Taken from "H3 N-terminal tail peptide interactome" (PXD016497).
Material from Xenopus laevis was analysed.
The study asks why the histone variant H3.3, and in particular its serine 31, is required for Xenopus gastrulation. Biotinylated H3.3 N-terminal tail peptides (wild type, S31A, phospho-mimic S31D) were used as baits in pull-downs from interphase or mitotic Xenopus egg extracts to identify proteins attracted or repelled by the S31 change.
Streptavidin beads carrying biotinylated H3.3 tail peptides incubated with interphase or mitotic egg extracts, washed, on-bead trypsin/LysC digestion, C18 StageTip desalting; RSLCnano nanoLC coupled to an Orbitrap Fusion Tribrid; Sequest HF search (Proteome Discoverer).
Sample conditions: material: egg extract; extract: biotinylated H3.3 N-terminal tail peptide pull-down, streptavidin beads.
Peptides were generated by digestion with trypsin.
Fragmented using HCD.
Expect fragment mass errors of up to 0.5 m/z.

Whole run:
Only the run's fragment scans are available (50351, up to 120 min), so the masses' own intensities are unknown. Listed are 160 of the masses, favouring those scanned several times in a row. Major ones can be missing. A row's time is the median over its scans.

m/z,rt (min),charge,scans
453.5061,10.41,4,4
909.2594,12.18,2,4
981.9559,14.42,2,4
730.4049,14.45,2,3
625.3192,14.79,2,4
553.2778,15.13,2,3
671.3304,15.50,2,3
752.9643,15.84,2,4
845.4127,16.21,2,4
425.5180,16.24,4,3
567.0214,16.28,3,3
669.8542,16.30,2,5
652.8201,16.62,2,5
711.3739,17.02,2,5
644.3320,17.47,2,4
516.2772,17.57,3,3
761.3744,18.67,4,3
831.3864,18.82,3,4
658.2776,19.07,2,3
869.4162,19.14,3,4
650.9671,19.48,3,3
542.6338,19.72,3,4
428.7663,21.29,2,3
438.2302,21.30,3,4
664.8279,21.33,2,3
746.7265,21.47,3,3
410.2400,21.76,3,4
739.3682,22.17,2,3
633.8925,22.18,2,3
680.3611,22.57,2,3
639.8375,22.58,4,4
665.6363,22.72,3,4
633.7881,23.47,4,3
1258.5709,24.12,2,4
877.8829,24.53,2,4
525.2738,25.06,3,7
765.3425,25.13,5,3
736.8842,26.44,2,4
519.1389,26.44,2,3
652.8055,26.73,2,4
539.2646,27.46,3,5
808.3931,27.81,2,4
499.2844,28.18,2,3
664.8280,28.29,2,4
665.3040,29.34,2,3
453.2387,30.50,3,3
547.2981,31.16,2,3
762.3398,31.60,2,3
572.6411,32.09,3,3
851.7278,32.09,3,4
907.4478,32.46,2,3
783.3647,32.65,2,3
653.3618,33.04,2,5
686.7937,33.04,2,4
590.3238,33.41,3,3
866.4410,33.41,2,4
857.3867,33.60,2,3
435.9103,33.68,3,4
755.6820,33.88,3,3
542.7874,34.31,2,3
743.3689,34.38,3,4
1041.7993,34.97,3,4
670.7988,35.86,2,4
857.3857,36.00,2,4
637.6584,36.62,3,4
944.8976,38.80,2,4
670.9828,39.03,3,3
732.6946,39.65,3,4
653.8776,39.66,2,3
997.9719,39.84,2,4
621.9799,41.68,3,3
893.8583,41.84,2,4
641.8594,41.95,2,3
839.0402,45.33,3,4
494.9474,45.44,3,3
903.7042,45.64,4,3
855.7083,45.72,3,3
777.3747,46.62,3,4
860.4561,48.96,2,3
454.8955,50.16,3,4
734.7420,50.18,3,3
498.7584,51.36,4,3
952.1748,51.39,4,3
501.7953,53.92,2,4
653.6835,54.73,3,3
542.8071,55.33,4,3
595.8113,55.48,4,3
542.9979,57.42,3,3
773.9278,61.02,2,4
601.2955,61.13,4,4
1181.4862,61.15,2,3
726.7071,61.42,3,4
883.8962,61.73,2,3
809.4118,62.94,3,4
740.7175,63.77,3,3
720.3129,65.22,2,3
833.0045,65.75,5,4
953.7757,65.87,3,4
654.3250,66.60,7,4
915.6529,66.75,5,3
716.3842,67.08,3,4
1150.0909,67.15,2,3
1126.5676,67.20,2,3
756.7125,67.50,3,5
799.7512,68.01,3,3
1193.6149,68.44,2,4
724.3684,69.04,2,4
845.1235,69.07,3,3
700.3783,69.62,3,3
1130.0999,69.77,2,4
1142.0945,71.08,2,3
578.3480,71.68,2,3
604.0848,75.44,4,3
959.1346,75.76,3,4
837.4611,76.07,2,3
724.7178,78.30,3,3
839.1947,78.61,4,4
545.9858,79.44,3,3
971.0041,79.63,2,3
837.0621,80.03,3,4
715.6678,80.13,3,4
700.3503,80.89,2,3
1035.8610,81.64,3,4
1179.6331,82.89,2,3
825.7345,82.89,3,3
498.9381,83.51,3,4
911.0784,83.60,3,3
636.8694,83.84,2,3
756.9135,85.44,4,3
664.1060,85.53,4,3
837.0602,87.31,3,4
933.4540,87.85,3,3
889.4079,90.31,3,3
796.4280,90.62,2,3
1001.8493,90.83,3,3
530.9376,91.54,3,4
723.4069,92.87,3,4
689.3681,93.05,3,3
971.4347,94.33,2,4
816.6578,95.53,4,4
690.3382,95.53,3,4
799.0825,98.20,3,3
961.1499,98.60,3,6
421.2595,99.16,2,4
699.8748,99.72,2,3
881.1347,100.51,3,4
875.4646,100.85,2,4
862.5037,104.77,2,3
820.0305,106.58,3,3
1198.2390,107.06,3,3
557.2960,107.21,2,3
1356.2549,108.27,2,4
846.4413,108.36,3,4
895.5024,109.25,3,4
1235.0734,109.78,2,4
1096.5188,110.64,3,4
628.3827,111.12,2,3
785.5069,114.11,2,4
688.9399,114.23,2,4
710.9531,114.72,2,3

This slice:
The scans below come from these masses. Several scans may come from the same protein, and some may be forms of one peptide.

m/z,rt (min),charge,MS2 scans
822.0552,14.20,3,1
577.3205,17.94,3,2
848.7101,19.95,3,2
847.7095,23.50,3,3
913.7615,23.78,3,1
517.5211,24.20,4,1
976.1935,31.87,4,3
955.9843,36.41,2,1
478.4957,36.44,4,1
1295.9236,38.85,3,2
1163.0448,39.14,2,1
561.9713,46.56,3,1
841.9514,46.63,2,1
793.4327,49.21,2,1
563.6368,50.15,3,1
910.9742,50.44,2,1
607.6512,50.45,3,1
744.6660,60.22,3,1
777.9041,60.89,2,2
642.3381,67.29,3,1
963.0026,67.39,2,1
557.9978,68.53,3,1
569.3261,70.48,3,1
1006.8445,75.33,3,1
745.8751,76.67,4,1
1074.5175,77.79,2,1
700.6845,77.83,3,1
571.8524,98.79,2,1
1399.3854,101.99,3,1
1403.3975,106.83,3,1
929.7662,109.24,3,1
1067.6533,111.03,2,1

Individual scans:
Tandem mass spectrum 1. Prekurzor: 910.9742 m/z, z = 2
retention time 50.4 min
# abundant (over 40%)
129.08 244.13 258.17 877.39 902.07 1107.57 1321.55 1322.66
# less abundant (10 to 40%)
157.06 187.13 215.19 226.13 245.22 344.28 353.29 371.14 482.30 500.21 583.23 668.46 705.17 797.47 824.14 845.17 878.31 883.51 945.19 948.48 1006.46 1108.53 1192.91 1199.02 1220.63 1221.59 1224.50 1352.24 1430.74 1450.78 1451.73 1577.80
Ranking:
1) GVTLETITEGDGRTFPK (very high, 99%)
From: peptidylprolyl isomerase (fkbp1a.S, Q6AZF2)
Peaks accounted for:
129.08 a2+
157.06 b2+
226.13 y2-H2O+
244.13 y2+
258.17 b3+
353.29 b4-H2O+
371.14 b4+
482.30 b5-H2O+
500.21 b5+
583.23 b6-H2O+
797.47 b8-H2O+
824.14 y15-H2O++
877.39 y8+
878.31 y8+ isotope
902.07 p-H2O++
1006.46 y9+
1107.57 y10+
1108.53 y10+ isotope
1220.63 y11+
1321.55 y12+
1322.66 y12+ isotope
1430.74 b14+
1450.78 y13+
1451.73 y13+ isotope
1577.80 b15+

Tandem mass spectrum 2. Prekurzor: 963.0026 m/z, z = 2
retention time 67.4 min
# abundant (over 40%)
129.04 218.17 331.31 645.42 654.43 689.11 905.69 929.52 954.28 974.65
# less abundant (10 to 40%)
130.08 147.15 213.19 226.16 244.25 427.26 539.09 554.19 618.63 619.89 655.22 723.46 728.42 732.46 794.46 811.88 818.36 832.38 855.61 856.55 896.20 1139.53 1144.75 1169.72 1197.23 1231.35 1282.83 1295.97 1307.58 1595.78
Ranking:
1) DVRSSVTSFQEASSLLAK (very high, 99%)
From: Nuclear autoantigenic sperm protein (XELAEV_18023070mg, A0A974D3F5)
Peaks accounted for:
129.04 y1-H2O+
147.15 y1+
218.17 y2+
331.31 y3+
427.26 y4-NH3+
554.19 b10++
654.43 b12++
728.42 b7-NH3+
818.36 y8+
832.38 b8+
905.69 y17++
929.52 y9-NH3+
954.28 p-H2O++
1307.58 b12+

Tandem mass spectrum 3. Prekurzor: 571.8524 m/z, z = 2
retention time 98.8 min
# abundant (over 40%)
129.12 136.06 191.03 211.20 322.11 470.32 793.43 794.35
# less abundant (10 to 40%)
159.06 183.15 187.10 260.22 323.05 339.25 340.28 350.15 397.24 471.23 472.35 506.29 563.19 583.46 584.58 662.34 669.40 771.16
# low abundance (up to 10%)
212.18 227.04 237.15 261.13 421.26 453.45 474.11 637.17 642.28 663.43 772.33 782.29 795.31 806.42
Ranking:
1) YWPIIPLKL (very high, 99%)
From: Gem nuclear organelle associated protein 8 S homeolog (gemin8.S, A1L2Q9)
Peaks accounted for:
159.06 imm. W
260.22 y2+
322.11 a2+
350.15 b2+
397.24 y7++
470.32 y4+
471.23 y4+ isotope
506.29 b8++
583.46 y5+
793.43 y7+

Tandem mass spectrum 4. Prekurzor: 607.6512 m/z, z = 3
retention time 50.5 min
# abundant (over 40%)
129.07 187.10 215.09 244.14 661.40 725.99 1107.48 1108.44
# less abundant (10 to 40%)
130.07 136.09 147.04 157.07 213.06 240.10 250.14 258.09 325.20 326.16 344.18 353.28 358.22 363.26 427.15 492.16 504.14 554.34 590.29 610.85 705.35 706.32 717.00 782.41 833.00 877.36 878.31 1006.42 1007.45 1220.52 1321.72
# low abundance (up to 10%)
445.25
The same neutral mass as scan 1, in a different charge state and at about the same time. The peaks in common include that scan's b2+, b3+, y2+, y8+, y9+, y10+, y11+ and y12+.
Ranking:
1) GVTLETITEGDGRTFPK (very high, 99%)
From: peptidylprolyl isomerase (fkbp1a.S, Q6AZF2)
Peaks accounted for:
129.07 a2+ or y1-H2O+
147.04 y1+
157.07 b2+
240.10 b3-H2O+
244.14 y2+
258.09 b3+
353.28 y6++ or b4-H2O+
492.16 y4+
504.14 y9++
554.34 y10++
610.85 y11++
661.40 y12++
705.35 y6+
706.32 y6+ isotope
717.00 y13-H2O++
725.99 y13++
782.41 y14++
833.00 y15++
877.36 y8+
878.31 y8+ isotope
1006.42 y9+
1007.45 y9+ isotope
1107.48 y10+
1108.44 y10+ isotope
1220.52 y11+
1321.72 y12+

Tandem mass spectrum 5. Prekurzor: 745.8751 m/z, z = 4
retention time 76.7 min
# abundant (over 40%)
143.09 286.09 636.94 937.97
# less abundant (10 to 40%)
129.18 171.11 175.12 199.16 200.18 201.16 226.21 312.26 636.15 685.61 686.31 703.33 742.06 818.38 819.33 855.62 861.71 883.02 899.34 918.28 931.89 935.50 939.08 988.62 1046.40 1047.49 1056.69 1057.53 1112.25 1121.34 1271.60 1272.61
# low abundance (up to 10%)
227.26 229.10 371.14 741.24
Ranking:
1) GLDIENVQHVINYDVPKEVDEYVHR (very high, 99%)
From: Probable ATP-dependent RNA helicase DDX4 (ddx4, Q91372)
Peaks accounted for:
143.09 a2+
171.11 b2+
175.12 y1+
286.09 b3+
312.26 y2+
371.14 b7++ or a4+
686.31 y5-NH3+ or y11++
703.33 y5+
818.38 y6+
855.62 b15++
861.71 y21+++
899.34 y22+++
1046.40 y8+
1047.49 y17-H2O++
1056.69 y17++
1271.60 y10+
1272.61 y10+ isotope

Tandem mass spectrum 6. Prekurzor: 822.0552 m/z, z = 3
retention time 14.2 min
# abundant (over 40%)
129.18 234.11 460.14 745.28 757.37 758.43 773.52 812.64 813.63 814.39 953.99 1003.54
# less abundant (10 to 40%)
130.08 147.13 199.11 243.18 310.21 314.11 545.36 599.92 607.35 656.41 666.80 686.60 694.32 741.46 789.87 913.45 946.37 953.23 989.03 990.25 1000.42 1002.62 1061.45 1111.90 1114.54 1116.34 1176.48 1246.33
Ranking:
1) LESVNRDVSMDESEKGEVPESK (very high, 99%)
From: Nuclear autoantigenic sperm protein (XELAEV_18023070mg, A0A974D3F5)
Peaks accounted for:
129.18 y1-H2O+
147.13 y1+
234.11 y2+
243.18 b2+
460.14 y4+
741.46 y20+++
745.28 y7+
773.52 b21+++
913.45 b8+
953.23 b17++ or y17-NH3++
1000.42 b9+
1002.62 y9+
1111.90 y20++
1114.54 b10-NH3+
1116.34 b20++
1176.48 y21++

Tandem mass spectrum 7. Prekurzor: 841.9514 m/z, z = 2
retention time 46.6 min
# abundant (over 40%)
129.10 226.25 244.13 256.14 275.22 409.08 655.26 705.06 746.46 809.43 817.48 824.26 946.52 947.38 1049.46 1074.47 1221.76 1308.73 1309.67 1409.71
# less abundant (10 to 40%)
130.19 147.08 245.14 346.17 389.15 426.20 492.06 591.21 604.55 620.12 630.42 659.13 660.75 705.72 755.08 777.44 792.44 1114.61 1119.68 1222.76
Ranking:
1) SSVTSFQEASSLLAKK (very high, 99%)
From: Nuclear autoantigenic sperm protein (XELAEV_18023070mg, A0A974D3F5)
Peaks accounted for:
129.10 y1-H2O+
147.08 y1+ or a2+
256.14 b3-H2O+
275.22 y2+
346.17 y3+
591.21 b6-H2O+
746.46 y7+
755.08 y14++
817.48 y8+
946.52 y9+
947.38 y9+ isotope
1074.47 y10+
1221.76 y11+
1222.76 y11+ isotope
1308.73 y12+
1309.67 y12+ isotope
1409.71 y13+

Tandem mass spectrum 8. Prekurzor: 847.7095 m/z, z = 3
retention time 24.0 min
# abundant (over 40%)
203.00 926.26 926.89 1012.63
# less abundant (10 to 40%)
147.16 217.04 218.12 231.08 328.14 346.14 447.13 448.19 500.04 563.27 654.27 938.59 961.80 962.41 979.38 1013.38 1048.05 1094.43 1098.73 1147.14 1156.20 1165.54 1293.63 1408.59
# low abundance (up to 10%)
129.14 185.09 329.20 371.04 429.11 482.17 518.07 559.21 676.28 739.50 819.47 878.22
Ranking:
1) TEDTATAPSTSADKADGMDIDTEAK (very high, 99%)
From: Nuclear autoantigenic sperm protein (XELAEV_18023070mg, A0A974D3F5)
Peaks accounted for:
129.14 y1-H2O+
147.16 y1+
203.00 a2+
218.12 y2+
231.08 b2+
328.14 b3-H2O+
346.14 b3+
429.11 b4-H2O+
447.13 b4+
448.19 y4+
518.07 b5+
563.27 y5+
676.28 y6+
878.22 y17++
926.89 y18++
961.80 y19++
979.38 y9+
1012.63 y20++
1048.05 y21++
1094.43 y10+
1098.73 y22++
1147.14 y23-H2O++
1156.20 y23++
1165.54 y11+
1293.63 y12+
1408.59 y13+

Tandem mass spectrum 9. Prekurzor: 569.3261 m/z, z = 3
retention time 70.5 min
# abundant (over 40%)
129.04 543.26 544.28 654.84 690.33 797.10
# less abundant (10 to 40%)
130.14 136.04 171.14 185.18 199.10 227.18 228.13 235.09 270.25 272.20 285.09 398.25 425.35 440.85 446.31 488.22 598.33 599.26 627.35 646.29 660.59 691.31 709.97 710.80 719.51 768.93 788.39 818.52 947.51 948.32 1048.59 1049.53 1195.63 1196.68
Ranking:
1) LGVQIFTEKFPSARL (very high, 99%)
From: a variant or close relative of Dihydroxyacetone phosphate acyltransferase (gnpat.S, A0A8J0VC43)
Peaks accounted for:
171.14 b2+
270.25 b3+
272.20 y5++
398.25 b4+
446.31 y4+
543.26 y5+
598.33 y10++
654.84 y11++
690.33 y6+
691.31 y6+ isotope
709.97 b13++ or y12-H2O++
768.93 y13++
797.10 y14++
818.52 y7+
947.51 y8+
948.32 y8+ isotope
1048.59 y9+
1049.53 y9+ isotope
1195.63 y10+
1196.68 y10+ isotope

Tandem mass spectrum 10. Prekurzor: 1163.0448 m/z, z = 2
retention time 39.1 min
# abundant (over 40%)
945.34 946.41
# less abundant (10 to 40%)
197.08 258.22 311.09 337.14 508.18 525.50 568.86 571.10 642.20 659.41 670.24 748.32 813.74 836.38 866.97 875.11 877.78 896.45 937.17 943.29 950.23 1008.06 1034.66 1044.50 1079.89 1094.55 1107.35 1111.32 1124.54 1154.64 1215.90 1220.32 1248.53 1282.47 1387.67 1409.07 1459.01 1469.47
Ranking:
1) QEPVAN[+0.9840]GAGNGDAVVPTNEEVEK (very low, 25%)
2) QEPVANGAGN[+0.9840]GDAVVPTNEEVEK (very low, 25%)
3) QEPVANGAGNGDAVVPTN[+0.9840]EEVEK (very low, 5%)
The doubt is over which residue is modified.
From: Nuclear autoantigenic sperm protein (XELAEV_18023070mg, A0A974D3F5), if the peptide is right
Peaks accounted for under the best match:
258.22 b2+ or y2-H2O+
337.14 b3-H2O+
508.18 b5-NH3+
945.34 y8+
946.41 y8+ isotope
1034.66 y21++
1044.50 y9+
1111.32 b12+

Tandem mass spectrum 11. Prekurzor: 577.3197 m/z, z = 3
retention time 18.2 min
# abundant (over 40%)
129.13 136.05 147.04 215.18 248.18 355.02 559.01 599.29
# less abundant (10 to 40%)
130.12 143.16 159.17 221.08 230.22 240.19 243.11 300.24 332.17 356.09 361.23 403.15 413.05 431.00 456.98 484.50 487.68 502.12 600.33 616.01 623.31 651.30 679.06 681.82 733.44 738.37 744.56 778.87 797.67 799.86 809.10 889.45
Ranking:
1) IELEKGKDAFPVAGQK (very high, 99%)
From: UV excision repair protein RAD23 (rad23b.L, Q505M5)
Peaks accounted for:
129.13 y1-H2O+
147.04 y1+
215.18 a2+
243.11 b2+
300.24 y6++
332.17 y3+
403.15 y4+
502.12 y5+
559.01 y11++
599.29 y6+
600.33 y6+ isotope
623.31 y12++
744.56 y14++
809.10 y15++

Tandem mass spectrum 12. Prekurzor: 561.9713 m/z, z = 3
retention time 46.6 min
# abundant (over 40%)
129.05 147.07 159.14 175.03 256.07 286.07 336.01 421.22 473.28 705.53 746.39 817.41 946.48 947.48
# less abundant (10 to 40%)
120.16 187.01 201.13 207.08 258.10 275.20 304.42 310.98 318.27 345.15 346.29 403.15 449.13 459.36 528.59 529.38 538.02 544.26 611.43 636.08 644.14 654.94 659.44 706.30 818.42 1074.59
Ranking:
1) SSVTSFQEASSLLAKK picked at isotope +1 (very high, 99%)
From: Nuclear autoantigenic sperm protein (XELAEV_18023070mg, A0A974D3F5)
Peaks accounted for:
120.16 imm. F
129.05 y1-H2O+
147.07 y1+
175.03 b2+
256.07 b3-H2O+
275.20 y2+
459.36 y4+
538.02 y10++
611.43 y11++
654.94 y12++
659.44 y6+
705.53 y13++
746.39 y7+
817.41 y8+
946.48 y9+
1074.59 y10+

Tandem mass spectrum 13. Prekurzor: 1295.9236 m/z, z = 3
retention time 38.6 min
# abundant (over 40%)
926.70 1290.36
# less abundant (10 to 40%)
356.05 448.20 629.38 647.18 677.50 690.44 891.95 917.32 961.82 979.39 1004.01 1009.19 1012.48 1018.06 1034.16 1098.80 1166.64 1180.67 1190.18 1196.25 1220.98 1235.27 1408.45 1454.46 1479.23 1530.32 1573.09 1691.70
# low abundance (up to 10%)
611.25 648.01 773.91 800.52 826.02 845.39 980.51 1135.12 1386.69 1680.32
Relative to scan 8, this peptide measures about 1344.64 Da heavier. The peaks in common include scan 8's y4+, y9+, y13+, y18++, y19++, y20++ and y22++.
Ranking:
1) PEETATLSTGTEKTEDTATAPSTSADKADGMDIDTEAK (high, 90%)
From: Nuclear autoantigenic sperm protein (XELAEV_18023070mg, A0A974D3F5)
Peaks accounted for:
356.05 b3+
448.20 y4+
611.25 b6-H2O+
629.38 b6+
647.18 y12++
926.70 y18++
961.82 y19++
979.39 y9+
980.51 y9+ isotope
1009.19 b20-H2O++
1012.48 y20++
1018.06 b20++
1098.80 y22++
1180.67 b35+++
1220.98 y24++
1408.45 y13+
1454.46 b29++
1573.09 y31++

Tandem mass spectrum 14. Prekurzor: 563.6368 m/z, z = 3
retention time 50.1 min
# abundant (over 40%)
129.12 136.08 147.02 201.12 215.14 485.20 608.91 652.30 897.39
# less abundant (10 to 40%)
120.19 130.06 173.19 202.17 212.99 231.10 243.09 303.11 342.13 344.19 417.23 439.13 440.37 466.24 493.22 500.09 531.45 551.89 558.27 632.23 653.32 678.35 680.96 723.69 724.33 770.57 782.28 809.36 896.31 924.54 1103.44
Ranking:
1) LETELTQLEEKVEK (high, 90%)
From: Protein diaphanous homolog 1 isoform X3 (diaph1.L, A0A8J0UQ82)
Peaks accounted for:
129.12 y1-H2O+
147.02 y1+
215.14 a2+
243.09 b2+
344.19 b3+
493.22 y8-NH3++ or y8-H2O++
608.91 y10++
632.23 y5+
724.33 y12++
1103.44 y9+

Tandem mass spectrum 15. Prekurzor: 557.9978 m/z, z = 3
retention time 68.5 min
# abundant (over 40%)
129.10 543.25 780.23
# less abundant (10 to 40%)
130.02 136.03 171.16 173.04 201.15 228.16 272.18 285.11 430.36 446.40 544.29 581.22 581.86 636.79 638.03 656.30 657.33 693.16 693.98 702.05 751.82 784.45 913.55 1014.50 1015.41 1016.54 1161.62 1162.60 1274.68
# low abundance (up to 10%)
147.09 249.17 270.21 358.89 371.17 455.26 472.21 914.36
Ranking:
1) LGVQIFTEKLPSARL (very high, 99%)
From: Dihydroxyacetone phosphate acyltransferase (gnpat.S, A0A8J0VC43)
Peaks accounted for:
270.21 b3+
272.18 y5++
371.17 b7-H2O++
543.25 y5+
544.29 y5+ isotope
581.22 y10++
638.03 y11++
656.30 y6+
693.16 b13++ or y12-H2O++
702.05 y12++
751.82 y13++
780.23 y14++
784.45 y7+
913.55 y8+
1014.50 y9+
1015.41 y9+ isotope
1161.62 y10+
1162.60 y10+ isotope
1274.68 y11+

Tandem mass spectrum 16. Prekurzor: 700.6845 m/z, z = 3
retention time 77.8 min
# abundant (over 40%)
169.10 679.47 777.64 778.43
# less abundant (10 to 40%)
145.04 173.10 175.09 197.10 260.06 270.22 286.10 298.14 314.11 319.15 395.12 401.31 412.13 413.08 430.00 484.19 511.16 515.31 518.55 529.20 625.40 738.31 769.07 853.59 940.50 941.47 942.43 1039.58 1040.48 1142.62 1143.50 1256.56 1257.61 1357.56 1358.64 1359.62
Ranking:
1) SGDSTVPVTNCVSDISHLIR (very high, 99%)
From: Nuclear autoantigenic sperm protein (XELAEV_18023070mg, A0A974D3F5)
Peaks accounted for:
145.04 b2+
175.09 y1+
260.06 b3+
270.22 y2-H2O+
401.31 y3+
518.55 y14+++
529.20 b6-H2O+
625.40 y5+
679.47 y12++
738.31 b15++ or y6+
777.64 y14++
853.59 y7+
940.50 y8+
941.47 y8+ isotope
1039.58 y9+
1142.62 y10+
1256.56 y11+
1357.56 y12+
1358.64 y12+ isotope

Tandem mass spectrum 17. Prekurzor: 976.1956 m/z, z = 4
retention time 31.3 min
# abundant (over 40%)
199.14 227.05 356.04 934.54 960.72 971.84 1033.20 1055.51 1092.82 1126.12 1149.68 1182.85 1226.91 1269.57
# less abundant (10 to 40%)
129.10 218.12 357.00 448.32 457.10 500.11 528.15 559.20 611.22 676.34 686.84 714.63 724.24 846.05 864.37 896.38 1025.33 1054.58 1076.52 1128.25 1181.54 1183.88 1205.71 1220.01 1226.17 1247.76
Relative to scan 13, the neutral mass is about 16.00 Da heavier. Shared peaks include that scan's b3+ and y4+. Moved by the same mass, divided by the ion's charge: scan 13's y18++ to 934.54.
Ranking:
1) PEETATLSTGTEKTEDTATAPSTSADKADGM[+15.9949]DIDTEAK (high, 90%)
From: Nuclear autoantigenic sperm protein (XELAEV_18023070mg, A0A974D3F5)
Peaks accounted for:
129.10 y1-H2O+
199.14 a2+
218.12 y2+
227.05 b2+
356.04 b3+
448.32 y4+
457.10 b4+
500.11 a5+
528.15 b5+
611.22 b6-H2O+
676.34 y6+
724.24 b7-H2O+ or b14++
846.05 b16++
896.38 b17++
934.54 y18++
971.84 p-H2O++++
1025.33 y30+++
1181.54 y11+
1182.85 y35+++
1226.17 y36+++

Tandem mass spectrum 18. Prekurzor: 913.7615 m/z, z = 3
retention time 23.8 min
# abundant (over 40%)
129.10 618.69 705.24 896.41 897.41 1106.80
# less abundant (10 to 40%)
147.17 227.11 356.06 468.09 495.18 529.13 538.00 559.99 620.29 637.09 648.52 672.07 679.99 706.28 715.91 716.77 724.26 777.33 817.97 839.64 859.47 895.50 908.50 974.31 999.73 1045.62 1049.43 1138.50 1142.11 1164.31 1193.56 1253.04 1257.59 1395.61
Compared with scan 17, this peptide measures about 1162.49 Da lighter. Recurring here: that scan's b2+, b3+ and b17++.
Ranking:
1) PEETATLSTGTEKTEDTATAPSTSADK (high, 90%)
From: Nuclear autoantigenic sperm protein (XELAEV_18023070mg, A0A974D3F5)
Peaks accounted for:
129.10 y1-H2O+
147.17 y1+
227.11 b2+
356.06 b3+
705.24 y7+
724.26 b14++ or b7-H2O+
896.41 b17++
999.73 y20++
1049.43 y11+
1106.80 y22++
1142.11 y23++
1164.31 y12+
1257.59 y25++

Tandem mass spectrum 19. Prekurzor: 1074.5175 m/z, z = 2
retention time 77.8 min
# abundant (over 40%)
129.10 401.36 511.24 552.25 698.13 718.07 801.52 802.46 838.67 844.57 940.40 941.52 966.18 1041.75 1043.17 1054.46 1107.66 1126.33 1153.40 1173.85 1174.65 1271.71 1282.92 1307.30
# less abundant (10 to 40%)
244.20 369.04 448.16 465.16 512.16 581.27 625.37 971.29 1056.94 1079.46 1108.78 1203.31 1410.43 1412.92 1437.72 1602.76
Ranking:
1) SGDSTVPVTNC[+47.9847]VSDISHLIR (very low, 35%)
From: Nuclear autoantigenic sperm protein (XELAEV_18023070mg, A0A974D3F5), if the peptide is right
Peaks accounted for:
401.36 y3+
448.16 b5+
625.37 y5+
801.52 y14++
844.57 b9+
940.40 y8+ or b10-H2O+
1410.43 b14+

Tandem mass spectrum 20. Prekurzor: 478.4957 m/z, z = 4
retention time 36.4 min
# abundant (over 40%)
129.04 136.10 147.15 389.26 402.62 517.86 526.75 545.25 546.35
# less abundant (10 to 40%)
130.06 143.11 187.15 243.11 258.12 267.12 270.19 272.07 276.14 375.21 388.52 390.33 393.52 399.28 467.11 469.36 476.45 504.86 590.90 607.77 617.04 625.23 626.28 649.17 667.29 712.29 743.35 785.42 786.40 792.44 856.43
Ranking:
1) HEEAISHFTQSVGVIEK (very high, 99%)
From: Nuclear autoantigenic sperm protein (XELAEV_18023070mg, A0A974D3F5)
Peaks accounted for:
129.04 y1-H2O+
147.15 y1+
267.12 b2+
276.14 y2+
389.26 y3+
390.33 y3+ isotope
402.62 b7++
467.11 b4+
476.45 b8++
517.86 b9-H2O++
526.75 b9++
545.25 y5+
546.35 y5+ isotope
590.90 b10++
667.29 b6+
712.29 b13++
786.40 b7-H2O+

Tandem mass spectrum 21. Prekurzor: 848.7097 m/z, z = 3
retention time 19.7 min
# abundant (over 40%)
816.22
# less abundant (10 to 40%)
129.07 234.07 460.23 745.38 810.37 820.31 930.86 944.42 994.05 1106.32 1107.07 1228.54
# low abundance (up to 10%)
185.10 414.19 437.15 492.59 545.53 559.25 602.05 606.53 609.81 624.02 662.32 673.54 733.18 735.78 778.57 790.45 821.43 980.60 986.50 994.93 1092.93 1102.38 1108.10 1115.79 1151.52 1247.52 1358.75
Relative to scan 6, the neutral mass is about 79.96 Da heavier. The peaks in common include scan 6's y2+, y4+ and y7+. Moved by the same mass, divided by the ion's charge: scan 6's y20++ to 1151.52.
Ranking:
1) LESVNRDVS[+79.9663]MDESEKGEVPESK (low, 55%)
2) LES[+79.9663]VNRDVSMDESEKGEVPESK (very low, 30%)
The doubt is over which residue is modified.
From: Nuclear autoantigenic sperm protein (XELAEV_18023070mg, A0A974D3F5)
Peaks accounted for under the best match:
129.07 y1-H2O+
234.07 y2+
437.15 y8++
460.23 y4+
545.53 y10++
559.25 y5+
606.53 b10++
609.81 y11++
673.54 y18-H3PO4+++
745.38 y7+
778.57 y21-H3PO4+++
816.22 p-H3PO4+++
944.42 b17-H3PO4++
1102.38 y20-H3PO4++
1107.07 b20-H3PO4++
1151.52 y20++
1228.54 b11-H3PO4+

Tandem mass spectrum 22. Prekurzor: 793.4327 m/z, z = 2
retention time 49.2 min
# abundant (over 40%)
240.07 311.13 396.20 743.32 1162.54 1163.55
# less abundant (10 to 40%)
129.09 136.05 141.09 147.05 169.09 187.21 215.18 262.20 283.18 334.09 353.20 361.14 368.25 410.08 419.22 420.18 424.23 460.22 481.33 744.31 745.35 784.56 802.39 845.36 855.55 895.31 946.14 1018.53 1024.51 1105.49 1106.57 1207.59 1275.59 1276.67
Ranking:
1) APAAIGPYSQAVVVDK (very high, 99%)
From: 2-iminobutanoate/2-iminopropanoate deaminase (rida.L, Q6NTT0)
Peaks accounted for:
129.09 y1-H2O+
136.05 imm. Y
141.09 a2+
147.05 y1+
169.09 b2+
240.07 b3+
262.20 y2+
283.18 a4+
311.13 b4+
361.14 y3+
396.20 a5+
424.23 b5+
460.22 y4+
481.33 b6+
784.56 p-H2O++
845.36 y8+
1105.49 y10+
1106.57 y10+ isotope
1162.54 y11+
1163.55 y11+ isotope
1207.59 b13-H2O+
1275.59 y12+
1276.67 y12+ isotope

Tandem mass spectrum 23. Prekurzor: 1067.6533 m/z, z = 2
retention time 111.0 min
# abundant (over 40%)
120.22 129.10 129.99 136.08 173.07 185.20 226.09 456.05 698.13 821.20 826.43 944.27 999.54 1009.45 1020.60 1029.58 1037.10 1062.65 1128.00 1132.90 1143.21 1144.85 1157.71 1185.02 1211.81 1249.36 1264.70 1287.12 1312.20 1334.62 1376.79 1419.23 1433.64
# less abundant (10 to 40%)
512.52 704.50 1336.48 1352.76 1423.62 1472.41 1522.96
Ranking: no reliable match

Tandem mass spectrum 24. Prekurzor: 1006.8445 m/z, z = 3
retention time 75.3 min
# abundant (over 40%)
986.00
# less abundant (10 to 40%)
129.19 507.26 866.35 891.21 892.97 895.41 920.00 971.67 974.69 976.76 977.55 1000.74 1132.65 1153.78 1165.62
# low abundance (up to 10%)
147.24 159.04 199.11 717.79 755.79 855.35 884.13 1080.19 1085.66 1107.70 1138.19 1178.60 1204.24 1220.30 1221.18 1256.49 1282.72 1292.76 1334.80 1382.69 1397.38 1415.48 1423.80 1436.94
Ranking: none found

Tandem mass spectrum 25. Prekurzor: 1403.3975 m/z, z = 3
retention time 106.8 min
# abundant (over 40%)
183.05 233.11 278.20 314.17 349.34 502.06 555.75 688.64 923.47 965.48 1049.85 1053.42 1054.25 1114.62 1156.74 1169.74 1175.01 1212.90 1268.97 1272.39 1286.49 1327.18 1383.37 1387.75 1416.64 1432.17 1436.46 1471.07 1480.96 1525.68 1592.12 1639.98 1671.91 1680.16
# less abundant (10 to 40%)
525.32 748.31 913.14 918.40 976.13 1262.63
Ranking:
1) QNAPIPLPVPFSLPTVPTPAAPISEPSTTTAPEEEKPEEK picked at isotope +1 (low, 55%)
From: a variant or close relative of UV excision repair protein RAD23 (rad23b.L, Q505M5), if the peptide is right
Peaks accounted for:
314.17 b3+
502.06 y4+
913.14 y26+++
1114.62 y9+
1156.74 b11-H2O+
1169.74 y22++
1268.97 y24++
1286.49 y11+
1387.75 y12+
1671.91 b16+

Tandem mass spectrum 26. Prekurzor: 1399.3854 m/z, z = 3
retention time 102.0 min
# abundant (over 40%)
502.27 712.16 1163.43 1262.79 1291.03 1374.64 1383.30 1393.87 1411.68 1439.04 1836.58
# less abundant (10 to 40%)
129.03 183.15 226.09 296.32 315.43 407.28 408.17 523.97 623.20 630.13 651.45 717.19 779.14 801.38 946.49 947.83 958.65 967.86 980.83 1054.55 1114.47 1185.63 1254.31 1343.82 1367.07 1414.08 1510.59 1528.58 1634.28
Ranking:
1) QNAPIPLPVPFSLPTVPTPAAPTSEPSTTTAPEEEKPEEK picked at isotope +1 (low, 60%)
From: UV excision repair protein RAD23 (rad23b.L, Q505M5), if the peptide is right
Peaks accounted for:
129.03 y1-H2O+
502.27 y4+
523.97 b5+
630.13 y5+
717.19 b7-NH3+
1114.47 y9+
1163.43 y22++
1185.63 y10+
1374.64 b13+
1411.68 y27++
1836.58 y35++

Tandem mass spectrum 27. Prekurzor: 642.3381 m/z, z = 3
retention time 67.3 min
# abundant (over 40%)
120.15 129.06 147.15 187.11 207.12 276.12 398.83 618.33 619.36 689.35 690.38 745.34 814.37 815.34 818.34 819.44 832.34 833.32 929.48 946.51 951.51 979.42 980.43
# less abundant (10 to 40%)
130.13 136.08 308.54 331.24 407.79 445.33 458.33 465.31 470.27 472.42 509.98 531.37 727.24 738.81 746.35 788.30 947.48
Same neutral mass as scan 2, at another charge and at about the same time. Recurring here: that scan's b8+, y1+, y3+ and y8+.
Ranking:
1) DVRSSVTSFQEASSLLAK (very high, 99%)
From: Nuclear autoantigenic sperm protein (XELAEV_18023070mg, A0A974D3F5)
Peaks accounted for:
120.15 imm. F
129.06 y1-H2O+
147.15 y1+
187.11 a2+
331.24 y3+
458.33 b4+
531.37 y5+
618.33 y6+
689.35 y7+
690.38 y7+ isotope
745.34 b7+
814.37 b8-H2O+
815.34 b8-H2O+ isotope
818.34 y8+
832.34 b8+
946.51 y9+
979.42 b9+
980.43 b9+ isotope

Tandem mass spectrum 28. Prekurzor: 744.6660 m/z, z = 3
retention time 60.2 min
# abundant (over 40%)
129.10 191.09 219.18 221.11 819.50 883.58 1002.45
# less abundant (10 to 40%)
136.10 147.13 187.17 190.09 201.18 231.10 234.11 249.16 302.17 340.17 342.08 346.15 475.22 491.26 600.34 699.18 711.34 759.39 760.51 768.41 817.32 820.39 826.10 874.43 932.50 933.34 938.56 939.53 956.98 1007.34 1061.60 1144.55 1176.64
Ranking:
1) AFTFDDDEDDELSQLKESK (very high, 99%)
From: Spermatogenesis-defective protein 39 homolog (XELAEV_18039484mg, A0A974C7X0)
Peaks accounted for:
129.10 y1-H2O+
147.13 y1+
191.09 a2+
201.18 b2-H2O+
219.18 b2+
234.11 y2+
302.17 b3-H2O+
346.15 y3-NH3+
491.26 y4+
711.34 y12++
759.39 y13-H2O++
768.41 y13++
819.50 y7+
820.39 y7+ isotope
826.10 y14++
874.43 y15-H2O++
883.58 y15++
932.50 y8+
956.98 y16++
1007.34 y17++
1061.60 y9+
1176.64 y10+

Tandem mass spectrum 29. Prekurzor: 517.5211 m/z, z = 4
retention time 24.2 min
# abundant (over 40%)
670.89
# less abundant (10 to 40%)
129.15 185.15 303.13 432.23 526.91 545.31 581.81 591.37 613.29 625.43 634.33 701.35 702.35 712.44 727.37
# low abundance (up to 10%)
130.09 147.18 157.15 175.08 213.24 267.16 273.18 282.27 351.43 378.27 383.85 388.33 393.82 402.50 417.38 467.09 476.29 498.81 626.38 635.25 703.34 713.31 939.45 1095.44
Relative to scan 20, the neutral mass is about 156.10 Da heavier. Shared peaks include that scan's b2+, b4+, b7++, b8++, b9++ and b13++. Moved by the same mass: that scan's y1+ to 303.13 (y2+ here), y2+ to 432.23 (y3+ here), y3+ to 545.31 (y4+ here).
Ranking:
1) HEEAISHFTQSVGVIEKR (very high, 99%)
From: Nuclear autoantigenic sperm protein (XELAEV_18023070mg, A0A974D3F5)
Peaks accounted for:
157.15 y1-H2O+
175.08 y1+
267.16 b2+
273.18 y4++
303.13 y2+
402.50 b7++
432.23 y3+
467.09 b4+
476.29 b8++
526.91 b9++
545.31 y4+
581.81 b10-H2O++
625.43 b11-H2O++
634.33 b11++
701.35 y6+ or y12++
712.44 b13++

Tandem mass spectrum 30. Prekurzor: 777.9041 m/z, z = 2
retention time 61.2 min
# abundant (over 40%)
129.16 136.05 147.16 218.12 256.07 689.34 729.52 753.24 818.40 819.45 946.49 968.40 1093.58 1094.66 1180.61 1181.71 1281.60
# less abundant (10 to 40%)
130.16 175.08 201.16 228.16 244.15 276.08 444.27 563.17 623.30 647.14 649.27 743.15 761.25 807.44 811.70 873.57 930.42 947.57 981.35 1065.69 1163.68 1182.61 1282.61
Relative to scan 7, this peptide measures about 128.09 Da lighter. Shifted by that mass: scan 7's y2+ to 147.16 (y1+ here), y3+ to 218.12 (y2+ here), y8+ to 689.34 (y7+ here), y9+ to 818.40 (y8+ here), y10+ to 946.49 (y9+ here).
Ranking:
1) SSVTSFQEASSLLAK (very high, 99%)
From: Nuclear autoantigenic sperm protein (XELAEV_18023070mg, A0A974D3F5)
Peaks accounted for:
129.16 y1-H2O+
147.16 y1+
175.08 b2+
218.12 y2+
256.07 b3-H2O+
444.27 y4+
689.34 y7+
818.40 y8+
946.49 y9+
947.57 y9+ isotope
1093.58 y10+
1094.66 y10+ isotope
1180.61 y11+
1181.71 y11+ isotope
1281.60 y12+
1282.61 y12+ isotope

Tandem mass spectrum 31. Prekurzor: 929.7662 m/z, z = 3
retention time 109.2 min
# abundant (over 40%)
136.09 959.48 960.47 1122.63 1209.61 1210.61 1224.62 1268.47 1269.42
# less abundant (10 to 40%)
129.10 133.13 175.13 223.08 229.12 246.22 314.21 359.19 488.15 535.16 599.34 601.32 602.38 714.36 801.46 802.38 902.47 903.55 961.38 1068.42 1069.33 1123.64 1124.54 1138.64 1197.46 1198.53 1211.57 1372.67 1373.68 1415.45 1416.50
Ranking:
1) KYGETADECAEAFYSYGTSLLELAR (very high, 99%)
From: Nuclear autoantigenic sperm protein (XELAEV_18023070mg, A0A974D3F5)
Peaks accounted for:
136.09 imm. Y
175.13 y1+ or b3++
229.12 y2-NH3+
246.22 y2+
359.19 y3+
488.15 y4+
535.16 b10++
599.34 b11++
601.32 y5+
602.38 y5+ isotope
714.36 y6+
801.46 y7+
802.38 y7+ isotope
902.47 y8+
959.48 y9+
960.47 y9+ isotope
1068.42 b10+
1069.33 y19++
1122.63 y10+
1123.64 y10+ isotope
1197.46 b11+
1198.53 b11+ isotope
1209.61 y11+
1210.61 y11+ isotope
1268.47 b12+
1269.42 b12+ isotope
1372.67 y12+
1373.68 y12+ isotope
1415.45 b13+

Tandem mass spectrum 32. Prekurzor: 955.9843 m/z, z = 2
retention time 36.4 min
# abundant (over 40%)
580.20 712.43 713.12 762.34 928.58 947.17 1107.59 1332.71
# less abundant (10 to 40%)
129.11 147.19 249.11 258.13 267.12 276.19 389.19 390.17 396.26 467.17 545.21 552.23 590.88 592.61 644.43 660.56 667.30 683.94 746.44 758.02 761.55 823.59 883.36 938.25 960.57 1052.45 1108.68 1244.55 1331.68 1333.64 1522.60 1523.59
The same neutral mass as scan 20, in a different charge state and at about the same time. Recurring here: scan 20's b4+, b6+, b10++, b13++, y1+, y2+, y3+ and y5+.
Ranking:
1) HEEAISHFTQSVGVIEK (very high, 99%)
From: Nuclear autoantigenic sperm protein (XELAEV_18023070mg, A0A974D3F5)
Peaks accounted for:
129.11 y1-H2O+
147.19 y1+
249.11 b2-H2O+
258.13 y2-H2O+
267.12 b2+
276.19 y2+
389.19 y3+
396.26 b3+
467.17 b4+
545.21 y5+
552.23 a5+
580.20 b5+
590.88 b10++
644.43 y6+
667.30 b6+
683.94 b12++
712.43 b13++
762.34 b14++
947.17 p-H2O++
960.57 y9+
1052.45 b9+
1107.59 y10+
1108.68 y10+ isotope
1244.55 y11+
1331.68 y12+
1522.60 b14+
1523.59 b14+ isotope

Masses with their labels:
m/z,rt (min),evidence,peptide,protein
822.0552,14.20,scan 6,LESVNRDVSMDESEKGEVPESK,Nuclear autoantigenic sperm protein (A0A974D3F5)
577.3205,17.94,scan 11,IELEKGKDAFPVAGQK,rad23b.L
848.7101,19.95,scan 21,LESVNRDVS[+79.9663]MDESEKGEVPESK (site uncertain),Nuclear autoantigenic sperm protein (A0A974D3F5)
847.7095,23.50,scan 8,TEDTATAPSTSADKADGMDIDTEAK,Nuclear autoantigenic sperm protein (A0A974D3F5)
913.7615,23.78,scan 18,PEETATLSTGTEKTEDTATAPSTSADK,Nuclear autoantigenic sperm protein (A0A974D3F5)
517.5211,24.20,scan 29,HEEAISHFTQSVGVIEKR,Nuclear autoantigenic sperm protein (A0A974D3F5)
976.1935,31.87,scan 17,PEETATLSTGTEKTEDTATAPSTSADKADGM[+15.9949]DIDTEAK,Nuclear autoantigenic sperm protein (A0A974D3F5)
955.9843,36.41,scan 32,HEEAISHFTQSVGVIEK,Nuclear autoantigenic sperm protein (A0A974D3F5)
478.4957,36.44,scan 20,HEEAISHFTQSVGVIEK,Nuclear autoantigenic sperm protein (A0A974D3F5)
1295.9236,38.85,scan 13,PEETATLSTGTEKTEDTATAPSTSADKADGMDIDTEAK,Nuclear autoantigenic sperm protein (A0A974D3F5)
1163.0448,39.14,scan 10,QEPVAN[+0.9840]GAGNGDAVVPTNEEVEK (only a guess),"Nuclear autoantigenic sperm protein (A0A974D3F5), if the peptide is right"
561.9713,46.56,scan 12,SSVTSFQEASSLLAKK picked at isotope +1,Nuclear autoantigenic sperm protein (A0A974D3F5)
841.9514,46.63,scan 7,SSVTSFQEASSLLAKK,Nuclear autoantigenic sperm protein (A0A974D3F5)
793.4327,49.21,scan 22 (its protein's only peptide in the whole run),APAAIGPYSQAVVVDK,rida.L (rests on one peptide)
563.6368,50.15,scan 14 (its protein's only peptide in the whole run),LETELTQLEEKVEK,diaph1.L (rests on one peptide)
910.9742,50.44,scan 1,GVTLETITEGDGRTFPK,fkbp1a.S
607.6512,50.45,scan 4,GVTLETITEGDGRTFPK,fkbp1a.S
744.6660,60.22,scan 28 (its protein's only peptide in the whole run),AFTFDDDEDDELSQLKESK,Spermatogenesis-defective protein 39 homolog (A0A974C7X0) (rests on one peptide)
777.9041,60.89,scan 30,SSVTSFQEASSLLAK,Nuclear autoantigenic sperm protein (A0A974D3F5)
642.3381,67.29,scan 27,DVRSSVTSFQEASSLLAK,Nuclear autoantigenic sperm protein (A0A974D3F5)
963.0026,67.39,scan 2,DVRSSVTSFQEASSLLAK,Nuclear autoantigenic sperm protein (A0A974D3F5)
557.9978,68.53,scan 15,LGVQIFTEKLPSARL,gnpat.S
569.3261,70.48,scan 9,LGVQIFTEKFPSARL,a variant or close relative of gnpat.S
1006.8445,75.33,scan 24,unknown,-
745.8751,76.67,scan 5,GLDIENVQHVINYDVPKEVDEYVHR,ddx4
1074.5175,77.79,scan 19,SGDSTVPVTNC[+47.9847]VSDISHLIR (only a guess),"Nuclear autoantigenic sperm protein (A0A974D3F5), if the peptide is right"
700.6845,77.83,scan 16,SGDSTVPVTNCVSDISHLIR,Nuclear autoantigenic sperm protein (A0A974D3F5)
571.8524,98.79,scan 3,YWPIIPLKL,gemin8.S
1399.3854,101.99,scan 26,QNAPIPLPVPFSLPTVPTPAAPTSEPSTTTAPEEEKPEEK picked at isotope +1 (uncertain),"rad23b.L, if the peptide is right"
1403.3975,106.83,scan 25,QNAPIPLPVPFSLPTVPTPAAPISEPSTTTAPEEEKPEEK picked at isotope +1 (uncertain),"a variant or close relative of rad23b.L, if the peptide is right"
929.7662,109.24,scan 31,KYGETADECAEAFYSYGTSLLELAR,Nuclear autoantigenic sperm protein (A0A974D3F5)
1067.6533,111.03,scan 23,unknown,-

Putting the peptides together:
- Scans 2, 6, 7, 8, 12, 13, 16, 17, 18, 20, 21, 27, 29, 30, 31 and 32: 11 peptides of Nuclear autoantigenic sperm protein (XELAEV_18023070mg, A0A974D3F5). These scans cover residues 2-39, 53-95, 200-221, 422-439 and 514-533 of its 591 residues. Scans 10 and 19 may belong here too.
- Scans 9 and 15: 2 peptides of Dihydroxyacetone phosphate acyltransferase (gnpat.S, A0A8J0VC43) or of its close relatives.